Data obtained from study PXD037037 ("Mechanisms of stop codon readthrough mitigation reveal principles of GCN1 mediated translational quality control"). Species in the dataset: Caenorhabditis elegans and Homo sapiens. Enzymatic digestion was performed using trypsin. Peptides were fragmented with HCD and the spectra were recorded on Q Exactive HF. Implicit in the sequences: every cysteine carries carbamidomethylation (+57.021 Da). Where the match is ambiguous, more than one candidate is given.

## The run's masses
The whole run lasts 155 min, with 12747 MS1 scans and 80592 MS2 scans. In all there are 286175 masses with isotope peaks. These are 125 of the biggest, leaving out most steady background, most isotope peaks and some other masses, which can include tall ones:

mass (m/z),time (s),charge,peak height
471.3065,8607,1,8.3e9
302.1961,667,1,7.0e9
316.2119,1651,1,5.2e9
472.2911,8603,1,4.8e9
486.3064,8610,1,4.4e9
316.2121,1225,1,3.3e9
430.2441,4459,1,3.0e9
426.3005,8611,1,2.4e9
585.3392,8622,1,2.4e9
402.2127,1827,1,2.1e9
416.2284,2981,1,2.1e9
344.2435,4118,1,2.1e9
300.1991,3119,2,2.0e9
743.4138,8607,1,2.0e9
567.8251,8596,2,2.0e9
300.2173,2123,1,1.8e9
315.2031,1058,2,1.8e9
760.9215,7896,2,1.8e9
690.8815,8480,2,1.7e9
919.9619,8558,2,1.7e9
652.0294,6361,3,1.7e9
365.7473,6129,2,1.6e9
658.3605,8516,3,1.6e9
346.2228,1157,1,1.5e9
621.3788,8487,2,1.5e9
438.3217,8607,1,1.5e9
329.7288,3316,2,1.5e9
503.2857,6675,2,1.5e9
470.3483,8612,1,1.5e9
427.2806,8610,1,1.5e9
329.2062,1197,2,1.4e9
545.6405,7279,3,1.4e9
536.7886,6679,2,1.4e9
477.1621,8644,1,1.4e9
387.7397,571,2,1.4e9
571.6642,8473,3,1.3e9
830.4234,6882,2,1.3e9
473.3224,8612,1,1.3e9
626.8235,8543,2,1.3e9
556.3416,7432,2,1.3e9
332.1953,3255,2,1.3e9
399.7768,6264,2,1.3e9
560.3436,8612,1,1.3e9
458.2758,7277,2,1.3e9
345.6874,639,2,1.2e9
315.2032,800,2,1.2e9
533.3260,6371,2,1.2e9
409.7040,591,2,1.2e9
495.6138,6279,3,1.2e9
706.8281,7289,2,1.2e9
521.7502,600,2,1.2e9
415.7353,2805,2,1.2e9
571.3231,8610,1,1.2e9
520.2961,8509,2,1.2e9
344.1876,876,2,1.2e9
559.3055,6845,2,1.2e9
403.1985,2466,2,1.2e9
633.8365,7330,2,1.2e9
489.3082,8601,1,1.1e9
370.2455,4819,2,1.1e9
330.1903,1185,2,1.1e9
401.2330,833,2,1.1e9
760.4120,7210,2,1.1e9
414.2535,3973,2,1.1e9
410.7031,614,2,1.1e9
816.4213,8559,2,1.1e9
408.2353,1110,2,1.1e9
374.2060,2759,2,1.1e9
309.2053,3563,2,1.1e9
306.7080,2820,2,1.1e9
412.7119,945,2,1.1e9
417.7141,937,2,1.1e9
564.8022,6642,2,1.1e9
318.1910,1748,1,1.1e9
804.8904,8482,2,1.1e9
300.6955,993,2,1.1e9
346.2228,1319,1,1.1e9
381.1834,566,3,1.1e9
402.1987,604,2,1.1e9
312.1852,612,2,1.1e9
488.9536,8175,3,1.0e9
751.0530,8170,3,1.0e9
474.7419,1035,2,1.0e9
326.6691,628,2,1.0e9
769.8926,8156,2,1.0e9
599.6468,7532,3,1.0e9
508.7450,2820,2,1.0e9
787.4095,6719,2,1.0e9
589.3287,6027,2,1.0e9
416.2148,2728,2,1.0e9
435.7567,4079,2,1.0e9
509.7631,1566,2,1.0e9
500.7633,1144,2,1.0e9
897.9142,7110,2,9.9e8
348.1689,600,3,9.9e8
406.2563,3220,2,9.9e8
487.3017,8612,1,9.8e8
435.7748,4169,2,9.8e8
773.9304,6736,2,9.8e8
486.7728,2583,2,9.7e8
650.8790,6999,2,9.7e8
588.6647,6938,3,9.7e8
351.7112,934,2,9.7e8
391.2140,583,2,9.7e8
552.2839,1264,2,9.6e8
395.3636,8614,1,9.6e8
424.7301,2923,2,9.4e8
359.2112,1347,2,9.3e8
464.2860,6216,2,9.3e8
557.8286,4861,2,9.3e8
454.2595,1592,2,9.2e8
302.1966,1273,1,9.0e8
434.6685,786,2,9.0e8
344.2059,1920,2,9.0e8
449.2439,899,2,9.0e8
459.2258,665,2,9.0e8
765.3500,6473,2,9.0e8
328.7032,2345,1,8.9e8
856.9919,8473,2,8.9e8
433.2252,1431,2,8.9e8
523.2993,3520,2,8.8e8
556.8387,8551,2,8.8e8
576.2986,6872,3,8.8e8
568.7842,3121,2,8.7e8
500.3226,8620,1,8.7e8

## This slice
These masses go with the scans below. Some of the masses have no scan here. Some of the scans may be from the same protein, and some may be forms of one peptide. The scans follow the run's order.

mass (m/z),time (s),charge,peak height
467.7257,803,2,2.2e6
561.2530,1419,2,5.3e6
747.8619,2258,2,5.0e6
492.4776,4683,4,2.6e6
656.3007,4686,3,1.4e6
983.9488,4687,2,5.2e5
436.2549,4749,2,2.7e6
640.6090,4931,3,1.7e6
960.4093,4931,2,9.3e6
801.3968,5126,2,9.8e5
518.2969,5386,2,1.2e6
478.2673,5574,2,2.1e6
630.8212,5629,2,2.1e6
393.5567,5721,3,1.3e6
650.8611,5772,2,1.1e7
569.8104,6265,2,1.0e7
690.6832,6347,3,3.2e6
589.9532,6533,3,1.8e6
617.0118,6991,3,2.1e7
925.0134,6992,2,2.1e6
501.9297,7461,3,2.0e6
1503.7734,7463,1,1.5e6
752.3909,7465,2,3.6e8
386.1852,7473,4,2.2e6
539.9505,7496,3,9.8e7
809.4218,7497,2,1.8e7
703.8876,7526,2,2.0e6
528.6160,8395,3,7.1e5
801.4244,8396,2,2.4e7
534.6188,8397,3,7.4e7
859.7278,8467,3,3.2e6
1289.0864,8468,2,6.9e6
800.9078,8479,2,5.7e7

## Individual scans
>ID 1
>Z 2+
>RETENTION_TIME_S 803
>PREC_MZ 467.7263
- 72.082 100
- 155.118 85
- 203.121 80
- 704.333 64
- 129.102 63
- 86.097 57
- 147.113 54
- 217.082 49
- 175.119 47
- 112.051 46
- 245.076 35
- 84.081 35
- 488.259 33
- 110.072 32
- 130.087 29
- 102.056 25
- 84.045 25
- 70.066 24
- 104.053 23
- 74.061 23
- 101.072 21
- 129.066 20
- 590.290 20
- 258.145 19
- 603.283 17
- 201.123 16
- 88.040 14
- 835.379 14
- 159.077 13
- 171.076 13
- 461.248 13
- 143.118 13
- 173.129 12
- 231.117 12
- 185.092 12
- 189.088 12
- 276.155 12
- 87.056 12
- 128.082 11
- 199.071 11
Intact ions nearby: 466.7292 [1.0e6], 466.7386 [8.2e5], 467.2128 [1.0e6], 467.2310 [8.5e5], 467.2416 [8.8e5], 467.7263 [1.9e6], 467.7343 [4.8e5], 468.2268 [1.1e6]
Call: VMTDNAQR
Match confidence: very high
Source protein: DnaJ homolog subfamily B member 13 (dnj-13, Q20774)
Annotated peaks: 72.082 [imm V] | 74.061 [imm T] | 84.045 [imm Q-NH3] | 87.056 [imm N] | 88.040 [imm D] | 101.072 [imm Q] | 104.053 [imm M] | 175.119 [y1] | 203.121 [a2] | 231.117 [b2] | 488.259 [y4] | 603.283 [y5] | 704.333 [y6] | 835.379 [y7]

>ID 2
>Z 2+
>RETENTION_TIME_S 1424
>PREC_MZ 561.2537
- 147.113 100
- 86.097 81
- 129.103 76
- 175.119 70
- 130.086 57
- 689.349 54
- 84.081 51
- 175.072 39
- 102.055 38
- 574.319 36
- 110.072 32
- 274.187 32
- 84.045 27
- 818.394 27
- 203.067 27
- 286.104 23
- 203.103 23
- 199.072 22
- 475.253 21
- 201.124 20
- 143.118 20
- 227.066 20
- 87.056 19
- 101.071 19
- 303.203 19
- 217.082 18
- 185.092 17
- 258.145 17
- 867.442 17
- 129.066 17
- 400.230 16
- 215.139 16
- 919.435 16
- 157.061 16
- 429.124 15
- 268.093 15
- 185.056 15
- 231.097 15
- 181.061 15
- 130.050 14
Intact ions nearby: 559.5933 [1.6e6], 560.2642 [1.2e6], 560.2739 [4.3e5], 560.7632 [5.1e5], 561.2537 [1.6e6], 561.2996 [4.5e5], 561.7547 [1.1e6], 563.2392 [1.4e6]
Call: DSTEDEAAGVK
Match confidence: very high
Source protein: Eukaryotic translation initiation factor 5B (iffb-1, G5EGT7)
Annotated peaks: 84.045 [imm E-H2O] | 84.081 [imm K-NH3] | 102.055 [imm E] | 129.103 [y1-H2O] | 130.086 [y1-NH3] | 147.113 [y1] | 175.072 [a2] | 185.056 [b2-H2O] | 203.067 [b2] | 286.104 [b3-H2O] | 303.203 [y3] | 574.319 [y6] | 689.349 [y7] | 818.394 [y8] | 919.435 [y9]

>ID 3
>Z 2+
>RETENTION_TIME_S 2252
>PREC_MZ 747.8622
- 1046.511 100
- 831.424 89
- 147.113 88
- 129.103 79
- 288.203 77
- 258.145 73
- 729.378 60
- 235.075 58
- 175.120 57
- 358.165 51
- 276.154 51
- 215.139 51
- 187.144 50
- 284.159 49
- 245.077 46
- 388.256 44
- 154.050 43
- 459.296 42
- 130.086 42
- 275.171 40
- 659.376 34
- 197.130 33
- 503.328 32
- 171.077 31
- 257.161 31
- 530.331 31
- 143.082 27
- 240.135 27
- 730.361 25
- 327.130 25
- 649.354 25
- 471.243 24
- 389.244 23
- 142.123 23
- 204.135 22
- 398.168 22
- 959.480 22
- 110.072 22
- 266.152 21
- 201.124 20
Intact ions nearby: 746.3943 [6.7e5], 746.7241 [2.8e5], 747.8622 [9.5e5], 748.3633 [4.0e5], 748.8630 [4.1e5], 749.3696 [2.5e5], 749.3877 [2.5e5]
Call: LTSM(ox)SQGDEAALQK
Match confidence: very high
Source protein: Mitochondrial import inner membrane translocase subunit Tim10 (tin-10, Q9Y0V6)
Annotated peaks: 129.103 [y1-H2O] | 130.086 [y1-NH3] | 143.082 [internal AA] | 147.113 [y1] | 187.144 [a2] | 197.130 [b2-H2O] | 215.139 [b2] | 235.075 [internal SM(ox)] | 245.077 [internal DE] | 257.161 [y2-H2O] | 258.145 [y2-NH3] | 275.171 [y2] | 284.159 [b3-H2O] | 388.256 [y3] | 459.296 [y4] | 471.243 [y9-H2O++] | 530.331 [y5] | 659.376 [y6] | 831.424 [y8] | 959.480 [y9] | 1046.511 [y10]

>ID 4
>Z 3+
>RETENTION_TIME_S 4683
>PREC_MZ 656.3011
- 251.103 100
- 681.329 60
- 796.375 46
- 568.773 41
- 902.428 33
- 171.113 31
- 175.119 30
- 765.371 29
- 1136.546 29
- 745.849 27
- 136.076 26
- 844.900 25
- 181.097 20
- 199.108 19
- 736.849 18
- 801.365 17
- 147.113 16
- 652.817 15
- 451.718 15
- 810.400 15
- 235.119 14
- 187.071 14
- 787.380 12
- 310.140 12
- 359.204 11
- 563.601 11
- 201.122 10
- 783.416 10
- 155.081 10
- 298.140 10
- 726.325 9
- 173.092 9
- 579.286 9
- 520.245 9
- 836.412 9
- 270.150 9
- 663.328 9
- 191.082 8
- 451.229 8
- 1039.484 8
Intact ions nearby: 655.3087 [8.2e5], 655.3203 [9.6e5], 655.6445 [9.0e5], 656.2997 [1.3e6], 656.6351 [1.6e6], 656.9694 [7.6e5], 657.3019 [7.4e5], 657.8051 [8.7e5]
Call: DYPTEGPAPHHWQFER
Match confidence: very high
Source protein: NADH dehydrogenase [ubiquinone] 1 beta subcomplex subunit 5, mitochondrial (ndub-5, H2KYV1)
Annotated peaks: 136.076 [imm Y] | 155.081 [internal GP] | 171.113 [internal PT-CO] | 175.119 [y1] | 181.097 [internal PT-H2O] | 187.071 [internal EG] | 199.108 [internal PT] | 235.119 [internal PH] | 251.103 [a2] | 451.229 [y3] | 451.718 [y6++] | 520.245 [y7++] | 563.601 [y14+++] | 568.773 [y8++] | 579.286 [y4] | 652.817 [y10++] | 681.329 [y11++] | 736.849 [y12-H2O++] | 745.849 [y12++] | 765.371 [y5] | 796.375 [y13++] | 844.900 [y14++] | 902.428 [y6] | 1039.484 [y7] | 1136.546 [y8]

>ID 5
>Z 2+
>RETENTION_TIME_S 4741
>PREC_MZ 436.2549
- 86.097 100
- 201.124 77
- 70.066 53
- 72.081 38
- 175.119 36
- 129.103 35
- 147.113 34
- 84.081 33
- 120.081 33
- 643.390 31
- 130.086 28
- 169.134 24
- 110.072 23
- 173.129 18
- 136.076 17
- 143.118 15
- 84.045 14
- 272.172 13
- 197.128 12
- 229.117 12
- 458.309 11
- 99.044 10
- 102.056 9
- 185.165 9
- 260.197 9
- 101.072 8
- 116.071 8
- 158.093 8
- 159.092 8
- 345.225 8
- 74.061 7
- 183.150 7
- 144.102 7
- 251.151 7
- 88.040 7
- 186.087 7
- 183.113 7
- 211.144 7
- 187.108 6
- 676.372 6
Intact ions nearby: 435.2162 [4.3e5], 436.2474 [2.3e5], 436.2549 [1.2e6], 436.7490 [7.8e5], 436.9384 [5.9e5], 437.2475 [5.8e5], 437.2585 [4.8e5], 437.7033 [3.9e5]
Call: unknown

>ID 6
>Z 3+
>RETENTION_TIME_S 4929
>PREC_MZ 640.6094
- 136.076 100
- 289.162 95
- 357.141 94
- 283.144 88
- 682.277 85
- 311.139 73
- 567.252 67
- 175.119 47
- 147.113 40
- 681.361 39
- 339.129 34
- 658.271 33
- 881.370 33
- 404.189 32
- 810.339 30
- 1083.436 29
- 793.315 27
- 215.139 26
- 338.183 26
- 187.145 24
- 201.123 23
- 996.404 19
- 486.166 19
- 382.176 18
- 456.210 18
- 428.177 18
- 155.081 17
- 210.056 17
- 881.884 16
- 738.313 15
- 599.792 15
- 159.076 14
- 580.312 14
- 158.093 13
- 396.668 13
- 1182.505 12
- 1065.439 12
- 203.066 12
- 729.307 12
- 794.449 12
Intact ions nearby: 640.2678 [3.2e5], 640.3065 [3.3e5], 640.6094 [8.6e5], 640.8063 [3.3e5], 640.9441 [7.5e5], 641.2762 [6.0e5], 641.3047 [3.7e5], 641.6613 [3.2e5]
Call: YFAPGSDVSDAQDYDGGR
Match confidence: very high
Source protein: Protein disulfide-isomerase A6 homolog (pdi-6, Q11067)
Annotated peaks: 136.076 [imm Y] | 155.081 [internal PG] | 158.093 [y1-NH3] | 175.119 [y1] | 203.066 [internal SD] | 283.144 [a2] | 289.162 [y3] | 311.139 [b2] | 357.141 [internal PGSD] | 382.176 [b3] | 396.668 [y7-H2O++] | 404.189 [y4] | 456.210 [internal PGSDV] | 567.252 [y5] | 682.277 [y6] | 738.313 [b7] | 793.315 [y7-NH3] | 810.339 [y7] | 881.370 [y8] | 996.404 [y9] | 1083.436 [y10] | 1182.505 [y11]

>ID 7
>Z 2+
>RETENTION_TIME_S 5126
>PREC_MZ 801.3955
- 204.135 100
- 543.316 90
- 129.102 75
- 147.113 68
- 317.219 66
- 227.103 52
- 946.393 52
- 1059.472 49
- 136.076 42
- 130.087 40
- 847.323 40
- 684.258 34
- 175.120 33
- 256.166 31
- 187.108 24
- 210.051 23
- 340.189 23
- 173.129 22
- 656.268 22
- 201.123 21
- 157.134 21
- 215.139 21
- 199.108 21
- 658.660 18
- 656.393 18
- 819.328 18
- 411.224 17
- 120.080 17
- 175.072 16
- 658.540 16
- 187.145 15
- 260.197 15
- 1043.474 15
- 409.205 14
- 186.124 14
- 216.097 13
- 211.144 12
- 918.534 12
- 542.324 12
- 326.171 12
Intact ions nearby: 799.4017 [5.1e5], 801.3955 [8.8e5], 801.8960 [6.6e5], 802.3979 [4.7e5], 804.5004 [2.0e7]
Call: SSEDQHYVLPEIGK
Match confidence: very high
Source protein: Nucleolar protein 6 (nol-6, Q95XY4)
Annotated peaks: 129.102 [y1-H2O] | 130.087 [y1-NH3] | 136.076 [imm Y] | 147.113 [y1] | 175.072 [b2] | 186.124 [y2-H2O] | 187.108 [y2-NH3] | 199.108 [internal PE-CO] | 204.135 [y2] | 211.144 [internal LP] | 227.103 [internal PE] | 317.219 [y3] | 340.189 [internal LPE] | 543.316 [y5] | 656.268 [a6] | 656.393 [y6] | 684.258 [b6] | 819.328 [a7] | 847.323 [b7] | 918.534 [y8] | 946.393 [b8] | 1059.472 [b9]

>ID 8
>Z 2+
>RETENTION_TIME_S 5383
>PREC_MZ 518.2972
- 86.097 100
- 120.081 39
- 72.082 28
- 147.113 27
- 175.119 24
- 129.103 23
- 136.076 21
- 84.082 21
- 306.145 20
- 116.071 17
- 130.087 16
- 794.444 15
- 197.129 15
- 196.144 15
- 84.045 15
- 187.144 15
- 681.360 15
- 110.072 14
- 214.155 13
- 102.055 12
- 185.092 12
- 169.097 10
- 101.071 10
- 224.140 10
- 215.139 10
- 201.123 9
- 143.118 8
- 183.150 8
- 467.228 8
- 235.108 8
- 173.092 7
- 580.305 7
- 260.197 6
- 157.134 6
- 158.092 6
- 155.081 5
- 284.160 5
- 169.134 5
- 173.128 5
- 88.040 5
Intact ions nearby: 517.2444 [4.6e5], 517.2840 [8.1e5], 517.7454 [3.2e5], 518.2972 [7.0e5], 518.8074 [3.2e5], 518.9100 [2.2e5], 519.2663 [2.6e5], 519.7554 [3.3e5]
Call: QLLTIYER
Match confidence: very high
Source protein: diphthine methyl ester synthase (dph-5, Q17514)
Annotated peaks: 84.045 [imm E-H2O] | 86.097 [imm L/I] | 101.071 [a1] | 102.055 [imm E] | 136.076 [imm Y] | 158.092 [y1-NH3] | 175.119 [y1] | 214.155 [a2] | 224.140 [b2-H2O] | 467.228 [y3] | 580.305 [y4] | 681.360 [y5] | 794.444 [y6]

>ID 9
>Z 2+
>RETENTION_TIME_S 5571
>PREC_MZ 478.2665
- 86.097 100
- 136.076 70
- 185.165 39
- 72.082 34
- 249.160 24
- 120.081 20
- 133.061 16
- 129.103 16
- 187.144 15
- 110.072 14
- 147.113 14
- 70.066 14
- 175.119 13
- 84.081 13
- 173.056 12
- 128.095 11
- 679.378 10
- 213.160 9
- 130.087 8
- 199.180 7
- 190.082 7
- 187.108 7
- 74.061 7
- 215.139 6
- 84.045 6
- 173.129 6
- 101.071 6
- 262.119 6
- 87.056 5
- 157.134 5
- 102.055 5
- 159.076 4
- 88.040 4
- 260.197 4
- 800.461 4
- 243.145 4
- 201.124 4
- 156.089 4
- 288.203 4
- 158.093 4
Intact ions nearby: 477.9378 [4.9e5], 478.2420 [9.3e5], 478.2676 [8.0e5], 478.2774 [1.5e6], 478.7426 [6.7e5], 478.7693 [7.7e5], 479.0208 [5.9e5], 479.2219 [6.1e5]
Call: YLGTFNLK
Match confidence: high
Source protein: Protein YIF1 (yif-1, Q2PJ77)
Annotated peaks: 74.061 [imm T] | 84.081 [imm K-NH3] | 86.097 [imm L/I] | 87.056 [imm N] | 120.081 [imm F] | 129.103 [y1-H2O] | 130.087 [y1-NH3] | 136.076 [imm Y] | 147.113 [y1] | 159.076 [internal GT] | 249.160 [a2] | 260.197 [y2] | 262.119 [internal FN] | 679.378 [y6]

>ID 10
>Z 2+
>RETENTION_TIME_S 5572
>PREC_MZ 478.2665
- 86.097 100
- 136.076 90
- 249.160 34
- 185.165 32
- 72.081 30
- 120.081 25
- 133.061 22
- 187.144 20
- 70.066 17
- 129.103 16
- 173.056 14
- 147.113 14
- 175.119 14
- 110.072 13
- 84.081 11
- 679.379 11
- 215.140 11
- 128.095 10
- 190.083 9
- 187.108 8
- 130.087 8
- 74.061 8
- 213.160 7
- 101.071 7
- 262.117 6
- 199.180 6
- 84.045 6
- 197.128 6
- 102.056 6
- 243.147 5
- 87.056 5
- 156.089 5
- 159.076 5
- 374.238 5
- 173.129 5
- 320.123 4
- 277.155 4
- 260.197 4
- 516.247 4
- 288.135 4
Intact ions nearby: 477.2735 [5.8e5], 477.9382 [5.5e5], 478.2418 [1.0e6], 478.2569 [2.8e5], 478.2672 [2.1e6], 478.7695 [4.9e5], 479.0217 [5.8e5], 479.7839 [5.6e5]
The same precursor as scan 9 and at about the same time. Shared peaks include that scan's y1, y2 and y6.
Call: YLGTFNLK
Match confidence: high
Source protein: Protein YIF1 (yif-1, Q2PJ77)
Annotated peaks: 74.061 [imm T] | 84.081 [imm K-NH3] | 86.097 [imm L/I] | 87.056 [imm N] | 120.081 [imm F] | 129.103 [y1-H2O] | 130.087 [y1-NH3] | 136.076 [imm Y] | 147.113 [y1] | 159.076 [internal GT] | 249.160 [a2] | 260.197 [y2] | 262.117 [internal FN] | 277.155 [b2] | 374.238 [y3] | 679.379 [y6]

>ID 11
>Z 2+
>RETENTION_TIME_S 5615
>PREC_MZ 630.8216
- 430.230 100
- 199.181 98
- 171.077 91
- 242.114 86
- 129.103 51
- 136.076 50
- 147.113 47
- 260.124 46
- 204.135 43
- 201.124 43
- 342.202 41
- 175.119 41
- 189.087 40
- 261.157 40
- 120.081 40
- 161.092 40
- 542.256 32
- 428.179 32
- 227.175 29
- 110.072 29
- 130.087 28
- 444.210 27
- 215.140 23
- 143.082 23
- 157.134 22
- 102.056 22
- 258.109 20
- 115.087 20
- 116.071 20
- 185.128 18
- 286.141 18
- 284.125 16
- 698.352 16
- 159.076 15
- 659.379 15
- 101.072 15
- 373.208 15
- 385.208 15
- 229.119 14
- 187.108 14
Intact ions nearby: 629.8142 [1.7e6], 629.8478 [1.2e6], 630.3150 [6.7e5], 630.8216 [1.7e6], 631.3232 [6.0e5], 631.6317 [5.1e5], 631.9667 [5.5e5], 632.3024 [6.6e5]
Call: unassigned

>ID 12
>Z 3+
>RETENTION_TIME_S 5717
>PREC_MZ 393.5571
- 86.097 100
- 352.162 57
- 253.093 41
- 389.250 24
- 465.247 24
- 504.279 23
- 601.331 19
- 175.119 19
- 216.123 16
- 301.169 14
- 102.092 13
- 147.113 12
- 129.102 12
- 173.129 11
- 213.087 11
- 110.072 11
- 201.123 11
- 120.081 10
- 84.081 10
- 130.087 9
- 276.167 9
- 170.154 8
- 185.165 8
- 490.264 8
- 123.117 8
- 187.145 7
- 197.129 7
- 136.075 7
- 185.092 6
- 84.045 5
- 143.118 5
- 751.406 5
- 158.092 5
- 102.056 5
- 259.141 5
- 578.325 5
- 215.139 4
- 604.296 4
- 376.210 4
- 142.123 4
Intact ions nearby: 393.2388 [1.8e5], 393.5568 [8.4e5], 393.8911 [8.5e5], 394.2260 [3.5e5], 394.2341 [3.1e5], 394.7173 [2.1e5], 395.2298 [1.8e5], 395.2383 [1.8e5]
Call: DHVILPDLTR
Match confidence: very high
Source protein: Protein zwilch homolog (zwl-1, Q95XP9)
Annotated peaks: 86.097 [imm L/I] | 110.072 [imm H] | 158.092 [y1-NH3] | 175.119 [y1] | 185.092 [internal PD-CO] | 187.145 [internal LT-CO] | 197.129 [internal LT-H2O] | 213.087 [internal PD] | 215.139 [internal LT] | 253.093 [b2] | 259.141 [y2-NH3] | 276.167 [y2] | 301.169 [y5++] | 352.162 [b3] | 389.250 [y3] | 465.247 [b4] | 504.279 [y4] | 578.325 [b5] | 601.331 [y5]

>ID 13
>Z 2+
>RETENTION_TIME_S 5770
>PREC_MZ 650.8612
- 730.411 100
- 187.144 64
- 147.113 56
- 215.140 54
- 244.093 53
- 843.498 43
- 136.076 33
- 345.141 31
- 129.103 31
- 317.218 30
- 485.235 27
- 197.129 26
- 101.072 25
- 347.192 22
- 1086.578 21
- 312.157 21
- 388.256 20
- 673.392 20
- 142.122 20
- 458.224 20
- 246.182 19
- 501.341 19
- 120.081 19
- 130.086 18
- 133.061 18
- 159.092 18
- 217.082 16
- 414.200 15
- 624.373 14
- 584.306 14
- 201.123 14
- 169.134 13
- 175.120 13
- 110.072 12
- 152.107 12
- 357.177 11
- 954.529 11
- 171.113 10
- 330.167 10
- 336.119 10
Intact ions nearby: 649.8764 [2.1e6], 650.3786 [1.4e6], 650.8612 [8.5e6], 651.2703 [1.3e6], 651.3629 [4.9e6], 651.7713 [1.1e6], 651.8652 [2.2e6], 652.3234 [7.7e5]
Call: LTDQLGGDLAAVK
Match confidence: very high
Source protein: C-CAP/cofactor C-like domain-containing protein (cas-1, Q95YA9)
Annotated peaks: 101.072 [imm Q] | 129.103 [y1-H2O] | 130.086 [y1-NH3] | 147.113 [y1] | 171.113 [internal LG] | 187.144 [a2] | 197.129 [b2-H2O] | 215.140 [b2] | 217.082 [internal TD] | 244.093 [internal DQ] | 246.182 [y2] | 312.157 [b3-H2O] | 317.218 [y3] | 330.167 [b3] | 345.141 [internal TDQ] | 357.177 [internal DQL] | 388.256 [y4] | 414.200 [internal DQLG] | 458.224 [b4] | 501.341 [y5] | 673.392 [y7] | 730.411 [y8] | 843.498 [y9] | 954.529 [y10-NH3] | 1086.578 [y11]

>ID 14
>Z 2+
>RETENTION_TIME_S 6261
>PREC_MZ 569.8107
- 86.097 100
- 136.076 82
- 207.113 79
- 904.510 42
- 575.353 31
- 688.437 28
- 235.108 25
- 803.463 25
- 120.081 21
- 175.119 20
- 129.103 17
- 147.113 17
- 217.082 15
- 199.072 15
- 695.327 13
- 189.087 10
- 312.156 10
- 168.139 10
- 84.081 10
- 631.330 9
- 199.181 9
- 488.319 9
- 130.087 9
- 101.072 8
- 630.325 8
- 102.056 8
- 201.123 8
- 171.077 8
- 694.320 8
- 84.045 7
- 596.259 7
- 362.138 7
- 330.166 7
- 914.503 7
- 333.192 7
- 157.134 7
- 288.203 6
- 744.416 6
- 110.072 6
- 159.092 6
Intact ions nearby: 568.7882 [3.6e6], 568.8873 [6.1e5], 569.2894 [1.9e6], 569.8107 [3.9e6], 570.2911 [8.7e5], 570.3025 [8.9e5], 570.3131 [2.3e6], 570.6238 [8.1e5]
Call: AYTDLSTVLR
Match confidence: very high
Source protein: Nucleolar protein 6 (nol-6, Q95XY4)
Annotated peaks: 86.097 [imm L/I] | 136.076 [imm Y] | 171.077 [internal ST-H2O] | 175.119 [y1] | 189.087 [internal ST] | 199.072 [internal TD-H2O] | 201.123 [internal LS] | 207.113 [a2] | 217.082 [internal TD] | 235.108 [b2] | 288.203 [y2] | 312.156 [internal TDL-H2O] | 330.166 [internal TDL] | 488.319 [y4] | 575.353 [y5] | 688.437 [y6] | 803.463 [y7] | 904.510 [y8]

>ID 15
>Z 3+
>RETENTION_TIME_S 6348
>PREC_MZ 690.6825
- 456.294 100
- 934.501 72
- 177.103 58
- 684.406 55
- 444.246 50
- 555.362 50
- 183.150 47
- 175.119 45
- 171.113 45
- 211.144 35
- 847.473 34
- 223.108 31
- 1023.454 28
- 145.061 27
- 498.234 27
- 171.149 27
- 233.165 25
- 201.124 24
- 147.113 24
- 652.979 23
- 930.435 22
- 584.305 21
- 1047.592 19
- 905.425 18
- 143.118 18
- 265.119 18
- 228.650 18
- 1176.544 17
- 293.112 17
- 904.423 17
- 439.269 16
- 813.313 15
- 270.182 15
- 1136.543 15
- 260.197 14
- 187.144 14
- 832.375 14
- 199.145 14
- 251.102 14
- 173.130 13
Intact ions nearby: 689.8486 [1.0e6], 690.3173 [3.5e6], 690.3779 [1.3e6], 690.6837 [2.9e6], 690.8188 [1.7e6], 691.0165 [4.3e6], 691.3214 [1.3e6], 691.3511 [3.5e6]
Call: SGSSEGNHGPIISYEVPLAR
Match confidence: high
Source protein: Piwi domain-containing protein (ppw-2, Q9N585)
Annotated peaks: 145.061 [b2] | 173.130 [internal IS-CO] | 175.119 [y1] | 183.150 [internal PI-CO] | 201.124 [internal IS] | 211.144 [internal PI] | 223.108 [internal SY-CO] | 228.650 [y4++] | 251.102 [internal SY] | 265.119 [internal YE-CO] | 293.112 [internal YE] | 439.269 [y4-NH3] | 456.294 [y4] | 555.362 [y5] | 684.406 [y6] | 813.313 [b9] | 847.473 [y7] | 904.423 [b18-NH3++] | 934.501 [y8] | 1023.454 [b11] | 1047.592 [y9] | 1136.543 [b12]

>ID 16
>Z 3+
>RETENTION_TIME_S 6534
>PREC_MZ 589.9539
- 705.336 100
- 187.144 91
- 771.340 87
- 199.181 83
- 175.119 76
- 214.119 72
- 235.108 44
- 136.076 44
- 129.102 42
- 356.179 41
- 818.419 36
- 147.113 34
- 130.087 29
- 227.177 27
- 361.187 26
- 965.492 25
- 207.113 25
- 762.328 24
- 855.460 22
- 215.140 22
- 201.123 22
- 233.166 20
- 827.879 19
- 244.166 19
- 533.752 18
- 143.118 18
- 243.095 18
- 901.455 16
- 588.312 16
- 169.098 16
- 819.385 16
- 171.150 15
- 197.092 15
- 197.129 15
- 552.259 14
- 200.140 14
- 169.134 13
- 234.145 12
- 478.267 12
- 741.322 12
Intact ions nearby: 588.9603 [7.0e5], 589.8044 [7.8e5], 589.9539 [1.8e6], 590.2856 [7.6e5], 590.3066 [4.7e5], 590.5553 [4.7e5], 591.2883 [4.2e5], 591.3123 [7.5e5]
Call: no reliable match

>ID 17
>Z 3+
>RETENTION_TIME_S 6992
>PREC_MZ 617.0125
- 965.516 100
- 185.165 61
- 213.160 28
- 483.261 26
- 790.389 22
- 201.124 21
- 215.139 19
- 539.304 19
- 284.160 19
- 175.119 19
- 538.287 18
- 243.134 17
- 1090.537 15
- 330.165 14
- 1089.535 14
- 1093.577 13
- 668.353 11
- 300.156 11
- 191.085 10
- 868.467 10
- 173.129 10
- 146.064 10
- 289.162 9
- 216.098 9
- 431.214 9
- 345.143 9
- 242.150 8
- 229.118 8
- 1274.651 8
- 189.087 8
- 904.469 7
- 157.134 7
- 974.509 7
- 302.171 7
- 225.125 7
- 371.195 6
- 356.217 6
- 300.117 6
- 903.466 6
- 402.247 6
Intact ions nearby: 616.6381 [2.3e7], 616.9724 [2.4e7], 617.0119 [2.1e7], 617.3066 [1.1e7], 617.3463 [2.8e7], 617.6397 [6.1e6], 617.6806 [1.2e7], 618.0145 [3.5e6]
Call: VLTSLELQPSLEHINR
Match confidence: very high
Source protein: Protein zwilch homolog (zwl-1, Q95XP9)
Annotated peaks: 173.129 [internal SL-CO] | 175.119 [y1] | 185.165 [a2] | 189.087 [internal TS] | 201.124 [internal SL] | 213.160 [b2] | 215.139 [internal LT] | 225.125 [internal LE-H2O] | 242.150 [internal LQ] | 243.134 [internal LE] | 284.160 [internal LTS-H2O] | 289.162 [y2] | 302.171 [internal LTS] | 330.165 [internal SLE] | 356.217 [internal LEL] | 371.195 [internal ELQ] | 402.247 [y3] | 431.214 [internal TSLE] | 483.261 [y8++] | 538.287 [y9-H2O++] | 539.304 [y4] | 668.353 [y5] | 868.467 [y7] | 965.516 [y8] | 1093.577 [y9]

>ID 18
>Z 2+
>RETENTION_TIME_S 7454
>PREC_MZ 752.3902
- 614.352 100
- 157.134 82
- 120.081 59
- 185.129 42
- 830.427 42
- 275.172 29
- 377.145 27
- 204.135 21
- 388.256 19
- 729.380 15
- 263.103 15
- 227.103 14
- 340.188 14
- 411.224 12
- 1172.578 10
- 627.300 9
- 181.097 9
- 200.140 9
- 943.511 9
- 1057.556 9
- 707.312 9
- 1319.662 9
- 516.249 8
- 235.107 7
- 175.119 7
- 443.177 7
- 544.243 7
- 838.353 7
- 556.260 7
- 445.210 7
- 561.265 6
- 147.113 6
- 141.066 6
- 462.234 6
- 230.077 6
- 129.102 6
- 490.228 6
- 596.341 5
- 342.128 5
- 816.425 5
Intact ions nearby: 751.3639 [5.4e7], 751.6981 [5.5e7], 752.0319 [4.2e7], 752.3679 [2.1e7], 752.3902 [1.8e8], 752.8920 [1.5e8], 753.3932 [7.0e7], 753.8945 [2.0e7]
Call: AIFDNITDPELAGK
Match confidence: very high
Source protein: Probable arginine kinase F46H5.3 (F46H5.3, Q10454)
Annotated peaks: 120.081 [imm F] | 129.102 [y1-H2O] | 147.113 [y1] | 157.134 [a2] | 185.129 [b2] | 204.135 [y2] | 227.103 [internal PE] | 230.077 [internal DN] | 235.107 [internal FD-CO] | 263.103 [internal FD] | 275.172 [y3] | 340.188 [internal PEL] | 342.128 [internal DPE] | 377.145 [internal FDN] | 388.256 [y4] | 411.224 [internal PELA] | 443.177 [internal TDPE] | 490.228 [internal IFDN] | 544.243 [b5-NH3] | 561.265 [b5] | 596.341 [y6-H2O] | 614.352 [y6] | 729.380 [y7] | 830.427 [y8] | 943.511 [y9] | 1057.556 [y10] | 1172.578 [y11]

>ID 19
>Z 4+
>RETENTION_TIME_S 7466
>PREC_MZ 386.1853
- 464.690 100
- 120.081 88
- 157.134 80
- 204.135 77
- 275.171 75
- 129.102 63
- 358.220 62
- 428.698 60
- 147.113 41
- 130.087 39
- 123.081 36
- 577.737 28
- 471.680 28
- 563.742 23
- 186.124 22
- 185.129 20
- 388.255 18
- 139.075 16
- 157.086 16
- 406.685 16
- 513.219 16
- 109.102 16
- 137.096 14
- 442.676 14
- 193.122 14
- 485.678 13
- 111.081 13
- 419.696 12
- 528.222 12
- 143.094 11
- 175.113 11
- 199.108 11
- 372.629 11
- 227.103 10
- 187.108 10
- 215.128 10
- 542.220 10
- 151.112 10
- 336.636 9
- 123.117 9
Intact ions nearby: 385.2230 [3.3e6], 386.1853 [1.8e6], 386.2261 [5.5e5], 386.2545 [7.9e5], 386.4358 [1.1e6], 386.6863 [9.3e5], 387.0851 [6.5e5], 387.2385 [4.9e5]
Call: AIFDNITDPELAGK and a calcium ion in place of two protons (+37.947 Da), position not fixed by the fragments
Match confidence: low
Source protein: Probable arginine kinase F46H5.3 (F46H5.3, Q10454), if the peptide is right
Annotated peaks: 120.081 [imm F] | 129.102 [y1-H2O] | 130.087 [y1-NH3] | 147.113 [y1] | 157.134 [a2] | 185.129 [b2] | 186.124 [y2-H2O] | 187.108 [y2-NH3] | 204.135 [y2] | 275.171 [y3] | 388.255 [y4]

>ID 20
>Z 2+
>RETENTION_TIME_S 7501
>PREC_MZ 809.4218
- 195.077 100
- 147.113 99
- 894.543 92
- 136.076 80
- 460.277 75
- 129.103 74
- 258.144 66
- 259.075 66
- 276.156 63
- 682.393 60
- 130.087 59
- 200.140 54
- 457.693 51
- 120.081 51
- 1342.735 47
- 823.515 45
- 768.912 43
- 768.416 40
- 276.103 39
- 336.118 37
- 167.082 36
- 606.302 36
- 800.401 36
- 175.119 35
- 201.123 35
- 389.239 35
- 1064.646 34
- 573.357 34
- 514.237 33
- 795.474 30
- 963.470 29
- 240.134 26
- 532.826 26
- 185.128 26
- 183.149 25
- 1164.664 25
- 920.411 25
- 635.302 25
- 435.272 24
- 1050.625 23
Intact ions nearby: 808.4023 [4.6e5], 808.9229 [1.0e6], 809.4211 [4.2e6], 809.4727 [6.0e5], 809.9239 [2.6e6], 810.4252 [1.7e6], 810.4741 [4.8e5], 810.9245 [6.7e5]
Call: QM(ox)YDGIAHLIALEK
Match confidence: very high
Source protein: Probable arginine kinase F46H5.3 (F46H5.3, Q10454)
Annotated peaks: 129.103 [y1-H2O] | 130.087 [y1-NH3] | 136.076 [imm Y] | 147.113 [y1] | 185.128 [internal IA] | 258.144 [y2-H2O] | 259.075 [b2-NH3] | 276.103 [b2] | 276.156 [y2] | 336.118 [internal YDG] | 389.239 [y3] | 435.272 [internal IAHL] | 457.693 [b8-H2O++] | 460.277 [y4] | 514.237 [b9-H2O++] | 532.826 [y10++] | 573.357 [y5] | 606.302 [b11-H2O++] | 823.515 [y7] | 894.543 [y8] | 1064.646 [y10] | 1342.735 [y12]

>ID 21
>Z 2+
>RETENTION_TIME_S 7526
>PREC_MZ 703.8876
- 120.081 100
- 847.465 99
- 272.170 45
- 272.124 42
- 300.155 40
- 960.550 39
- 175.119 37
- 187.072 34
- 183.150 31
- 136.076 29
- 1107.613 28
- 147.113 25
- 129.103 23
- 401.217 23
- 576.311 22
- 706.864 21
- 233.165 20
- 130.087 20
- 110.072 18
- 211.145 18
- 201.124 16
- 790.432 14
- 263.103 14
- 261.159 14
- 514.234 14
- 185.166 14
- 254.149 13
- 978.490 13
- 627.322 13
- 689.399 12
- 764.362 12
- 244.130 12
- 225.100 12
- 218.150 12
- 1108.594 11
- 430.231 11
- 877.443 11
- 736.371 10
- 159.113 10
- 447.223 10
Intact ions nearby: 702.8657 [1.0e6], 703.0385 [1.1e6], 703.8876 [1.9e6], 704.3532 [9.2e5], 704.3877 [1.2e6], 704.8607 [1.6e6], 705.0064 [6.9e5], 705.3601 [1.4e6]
Call: EGIFLGTISSVQR
Match confidence: very high
Source protein: Eukaryotic translation initiation factor 5B (iffb-1, G5EGT7)
Annotated peaks: 120.081 [imm F] | 175.119 [y1] | 187.072 [b2] | 201.124 [internal IS] | 233.165 [internal IF-CO] | 261.159 [internal IF] | 300.155 [b3] | 447.223 [b4] | 576.311 [y5] | 689.399 [y6] | 790.432 [y7] | 847.465 [y8] | 960.550 [y9] | 1107.613 [y10]

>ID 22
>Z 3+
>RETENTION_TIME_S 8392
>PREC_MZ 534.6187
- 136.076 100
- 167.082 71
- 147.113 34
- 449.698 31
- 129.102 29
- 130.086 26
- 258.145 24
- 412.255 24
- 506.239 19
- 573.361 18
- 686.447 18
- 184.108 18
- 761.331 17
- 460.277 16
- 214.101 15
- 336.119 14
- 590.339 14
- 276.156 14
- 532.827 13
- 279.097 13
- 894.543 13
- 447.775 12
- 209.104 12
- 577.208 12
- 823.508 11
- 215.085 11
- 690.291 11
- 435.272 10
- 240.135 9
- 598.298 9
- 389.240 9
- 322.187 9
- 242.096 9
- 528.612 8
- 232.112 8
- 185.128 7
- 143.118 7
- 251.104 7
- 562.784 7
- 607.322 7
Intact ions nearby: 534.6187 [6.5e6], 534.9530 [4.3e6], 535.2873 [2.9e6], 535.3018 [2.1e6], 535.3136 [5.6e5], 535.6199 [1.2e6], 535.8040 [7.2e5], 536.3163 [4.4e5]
Relative to scan 20, the neutral mass is about 15.99 Da lighter. The peaks in common include scan 20's y1, y2, y3, y4, y5, y7, y8 and y10++.
Call: QMYDGIAHLIALEK
Match confidence: very high
Source protein: Probable arginine kinase F46H5.3 (F46H5.3, Q10454)
Annotated peaks: 129.102 [y1-H2O] | 130.086 [y1-NH3] | 136.076 [imm Y] | 147.113 [y1] | 185.128 [internal IA] | 209.104 [internal AH] | 232.112 [a2] | 242.096 [b2-H2O] | 251.104 [internal YD-CO] | 258.145 [y2-H2O] | 276.156 [y2] | 279.097 [internal YD] | 322.187 [internal IAH] | 336.119 [internal YDG] | 389.240 [y3] | 412.255 [y7++] | 435.272 [internal IAHL] | 447.775 [y8++] | 449.698 [b8-H2O++] | 460.277 [y4] | 506.239 [b9-H2O++] | 528.612 [prec-H2O+++] | 532.827 [y10++] | 562.784 [b10-H2O++] | 573.361 [y5] | 577.208 [b5-H2O] | 590.339 [y11++] | 598.298 [b11-H2O++] | 686.447 [y6] | 690.291 [b6-H2O] | 761.331 [b7-H2O] | 823.508 [y7] | 894.543 [y8]

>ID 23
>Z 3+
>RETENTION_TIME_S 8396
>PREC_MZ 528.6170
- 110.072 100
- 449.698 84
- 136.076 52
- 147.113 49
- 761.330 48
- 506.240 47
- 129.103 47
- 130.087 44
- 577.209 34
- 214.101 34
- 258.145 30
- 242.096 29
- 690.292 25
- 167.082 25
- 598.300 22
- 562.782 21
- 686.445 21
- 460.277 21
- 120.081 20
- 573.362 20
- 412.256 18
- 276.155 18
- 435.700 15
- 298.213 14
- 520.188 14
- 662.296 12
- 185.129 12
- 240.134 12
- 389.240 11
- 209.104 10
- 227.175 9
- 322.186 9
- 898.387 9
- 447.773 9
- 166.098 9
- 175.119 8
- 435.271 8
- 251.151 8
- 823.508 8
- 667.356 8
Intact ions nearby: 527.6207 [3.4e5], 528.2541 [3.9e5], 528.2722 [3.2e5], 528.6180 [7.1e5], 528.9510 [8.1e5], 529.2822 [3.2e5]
Compared with scan 22, this peptide measures about 18.01 Da lighter. Recurring here: that scan's y2, y3, y4, y5, y6, y7, y7++ and y8++.
Call: QMYD(-h2o)GIAHLIALEK
Match confidence: moderate
Source protein: Probable arginine kinase F46H5.3 (F46H5.3, Q10454), if the peptide is right
Annotated peaks: 110.072 [imm H] | 129.103 [y1-H2O] | 130.087 [y1-NH3] | 136.076 [imm Y] | 147.113 [y1] | 185.129 [internal IA] | 209.104 [internal AH] | 227.175 [internal LI] | 242.096 [b2-H2O] | 251.151 [internal HL] | 258.145 [y2-H2O] | 276.155 [y2] | 298.213 [internal LIA] | 322.186 [internal IAH] | 389.240 [y3] | 412.256 [y7++] | 435.271 [internal IAHL] | 447.773 [y8++] | 449.698 [b8++] | 460.277 [y4] | 506.240 [b9++] | 520.188 [b4] | 562.782 [b10++] | 573.362 [y5] | 577.209 [b5] | 598.300 [b11++] | 662.296 [a6] | 686.445 [y6] | 690.292 [b6] | 761.330 [b7] | 823.508 [y7] | 898.387 [b8]

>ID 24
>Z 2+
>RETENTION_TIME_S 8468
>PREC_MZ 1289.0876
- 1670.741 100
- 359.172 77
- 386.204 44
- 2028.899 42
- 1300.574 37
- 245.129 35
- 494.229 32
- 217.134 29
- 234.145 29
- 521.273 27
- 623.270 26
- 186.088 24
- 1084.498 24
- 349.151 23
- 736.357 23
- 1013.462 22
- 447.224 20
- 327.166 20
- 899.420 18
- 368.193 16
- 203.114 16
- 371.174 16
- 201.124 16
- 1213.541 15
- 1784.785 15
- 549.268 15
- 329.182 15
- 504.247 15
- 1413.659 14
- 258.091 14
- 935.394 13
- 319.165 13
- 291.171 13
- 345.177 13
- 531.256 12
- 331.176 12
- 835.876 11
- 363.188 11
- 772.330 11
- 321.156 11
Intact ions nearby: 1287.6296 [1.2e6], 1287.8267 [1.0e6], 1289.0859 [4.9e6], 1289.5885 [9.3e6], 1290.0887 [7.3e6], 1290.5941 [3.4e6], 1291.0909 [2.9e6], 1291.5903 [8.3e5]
Call: SLQGYPFNPCLSEANYLEMESK
Match confidence: very high
Source protein: Probable arginine kinase F46H5.3 (F46H5.3, Q10454)
Annotated peaks: 186.088 [internal QG] | 201.124 [b2] | 217.134 [internal PF-CO] | 234.145 [y2] | 245.129 [internal PF] | 258.091 [internal PC] | 329.182 [b3] | 345.177 [y3-H2O] | 349.151 [internal QGY] | 359.172 [internal PFN] | 363.188 [y3] | 368.193 [b4-H2O] | 371.174 [internal PCL] | 386.204 [b4] | 494.229 [y4] | 521.273 [a5] | 531.256 [b5-H2O] | 549.268 [b5] | 623.270 [y5] | 736.357 [y6] | 835.876 [y14++] | 899.420 [y7] | 1013.462 [y8] | 1084.498 [y9] | 1213.541 [y10] | 1300.574 [y11] | 1413.659 [y12] | 1670.741 [y14] | 1784.785 [y15] | 2028.899 [y17]

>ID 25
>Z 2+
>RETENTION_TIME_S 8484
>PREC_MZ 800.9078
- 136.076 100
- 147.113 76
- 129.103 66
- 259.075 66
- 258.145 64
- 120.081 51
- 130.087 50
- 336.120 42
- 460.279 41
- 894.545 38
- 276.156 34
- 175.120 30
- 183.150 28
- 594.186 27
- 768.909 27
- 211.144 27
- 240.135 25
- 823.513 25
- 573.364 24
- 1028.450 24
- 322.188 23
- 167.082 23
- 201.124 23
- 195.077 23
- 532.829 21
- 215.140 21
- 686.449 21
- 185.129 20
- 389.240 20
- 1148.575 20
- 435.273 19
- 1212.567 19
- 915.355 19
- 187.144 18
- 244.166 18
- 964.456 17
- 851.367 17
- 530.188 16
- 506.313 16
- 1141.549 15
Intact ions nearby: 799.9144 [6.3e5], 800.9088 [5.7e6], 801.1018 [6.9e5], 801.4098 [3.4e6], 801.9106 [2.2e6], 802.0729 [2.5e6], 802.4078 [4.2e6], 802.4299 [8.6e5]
Compared with scan 20, this peptide measures about 17.03 Da lighter. Recurring here: scan 20's y1, y2, y3, y4, y5, y7, y8 and y10++. Shifted by that mass: that scan's b2 to 259.075.
Call: (pyro)-QM(ox)YDGIAHLIALEK
Match confidence: very high
Source protein: Probable arginine kinase F46H5.3 (F46H5.3, Q10454)
Annotated peaks: 129.103 [y1-H2O] | 130.087 [y1-NH3] | 136.076 [imm Y] | 147.113 [y1] | 185.129 [internal IA] | 195.077 [b2-CH4SO] | 258.145 [y2-H2O] | 259.075 [b2] | 276.156 [y2] | 322.188 [internal IAH] | 336.120 [internal YDG] | 389.240 [y3] | 435.273 [internal IAHL] | 460.279 [y4] | 530.188 [b5-CH4SO] | 532.829 [y10++] | 573.364 [y5] | 594.186 [b5] | 686.449 [y6] | 768.909 [prec-CH4SO++] | 823.513 [y7] | 851.367 [b8-CH4SO] | 894.545 [y8] | 915.355 [b8] | 964.456 [b9-CH4SO] | 1028.450 [b9] | 1141.549 [b10] | 1148.575 [b11-CH4SO] | 1212.567 [b11]

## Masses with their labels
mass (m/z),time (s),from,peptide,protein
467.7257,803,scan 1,VMTDNAQR,dnj-13
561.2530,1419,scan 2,DSTEDEAAGVK,iffb-1
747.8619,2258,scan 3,LTSM(ox)SQGDEAALQK,tin-10
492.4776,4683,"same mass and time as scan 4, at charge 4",DYPTEGPAPHHWQFER,ndub-5
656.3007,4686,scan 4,DYPTEGPAPHHWQFER,ndub-5
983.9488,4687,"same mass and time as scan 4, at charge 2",DYPTEGPAPHHWQFER,ndub-5
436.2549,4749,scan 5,unknown,-
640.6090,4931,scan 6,YFAPGSDVSDAQDYDGGR,pdi-6
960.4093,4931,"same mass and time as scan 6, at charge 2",YFAPGSDVSDAQDYDGGR,pdi-6
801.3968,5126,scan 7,SSEDQHYVLPEIGK,nol-6
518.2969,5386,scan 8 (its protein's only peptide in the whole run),QLLTIYER,dph-5 (rests on one peptide)
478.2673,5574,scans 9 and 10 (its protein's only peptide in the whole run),YLGTFNLK,yif-1 (rests on one peptide)
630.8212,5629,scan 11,unknown,-
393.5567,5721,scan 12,DHVILPDLTR,zwl-1
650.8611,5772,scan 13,LTDQLGGDLAAVK,cas-1
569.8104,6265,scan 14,AYTDLSTVLR,nol-6
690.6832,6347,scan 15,SGSSEGNHGPIISYEVPLAR,ppw-2
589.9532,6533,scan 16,unknown,-
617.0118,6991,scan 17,VLTSLELQPSLEHINR,zwl-1
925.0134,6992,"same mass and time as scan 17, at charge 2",VLTSLELQPSLEHINR,zwl-1
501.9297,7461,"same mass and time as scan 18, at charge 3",AIFDNITDPELAGK,F46H5.3
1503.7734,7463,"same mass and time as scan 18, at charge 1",AIFDNITDPELAGK,F46H5.3
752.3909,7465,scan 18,AIFDNITDPELAGK,F46H5.3
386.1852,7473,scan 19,"AIFDNITDPELAGK, carrying a calcium ion in place of two protons (+37.947 Da) at an undetermined site (only a guess)","F46H5.3, if the peptide is right"
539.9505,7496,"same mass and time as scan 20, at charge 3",QM(ox)YDGIAHLIALEK,F46H5.3
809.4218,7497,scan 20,QM(ox)YDGIAHLIALEK,F46H5.3
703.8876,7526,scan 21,EGIFLGTISSVQR,iffb-1
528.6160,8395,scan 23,QMYD(-h2o)GIAHLIALEK (uncertain),"F46H5.3, if the peptide is right"
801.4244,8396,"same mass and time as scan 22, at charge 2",QMYDGIAHLIALEK,F46H5.3
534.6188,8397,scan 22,QMYDGIAHLIALEK,F46H5.3
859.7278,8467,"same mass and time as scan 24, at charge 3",SLQGYPFNPCLSEANYLEMESK,F46H5.3
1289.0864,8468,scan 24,SLQGYPFNPCLSEANYLEMESK,F46H5.3
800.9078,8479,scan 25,(pyro)-QM(ox)YDGIAHLIALEK,F46H5.3

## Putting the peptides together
- Scans 2 and 21: 2 peptides of Eukaryotic translation initiation factor 5B (iffb-1, G5EGT7). These scans cover residues 310-320 and 985-997 of its 1074 residues.
- Scans 7 and 14: 2 peptides of Nucleolar protein 6 (nol-6, Q95XY4). These scans cover residues 562-571 and 610-623 of its 1035 residues.
- Scans 12 and 17: 2 peptides of Protein zwilch homolog (zwl-1, Q95XP9). These scans cover residues 504-513 and 576-591 of its 630 residues.
- Scans 18, 20, 22, 24 and 25: 3 peptides of Probable arginine kinase F46H5.3 (F46H5.3, Q10454). These scans cover residues 170-191, 194-207 and 381-394 of its 396 residues. Scans 19 and 23 may belong here too.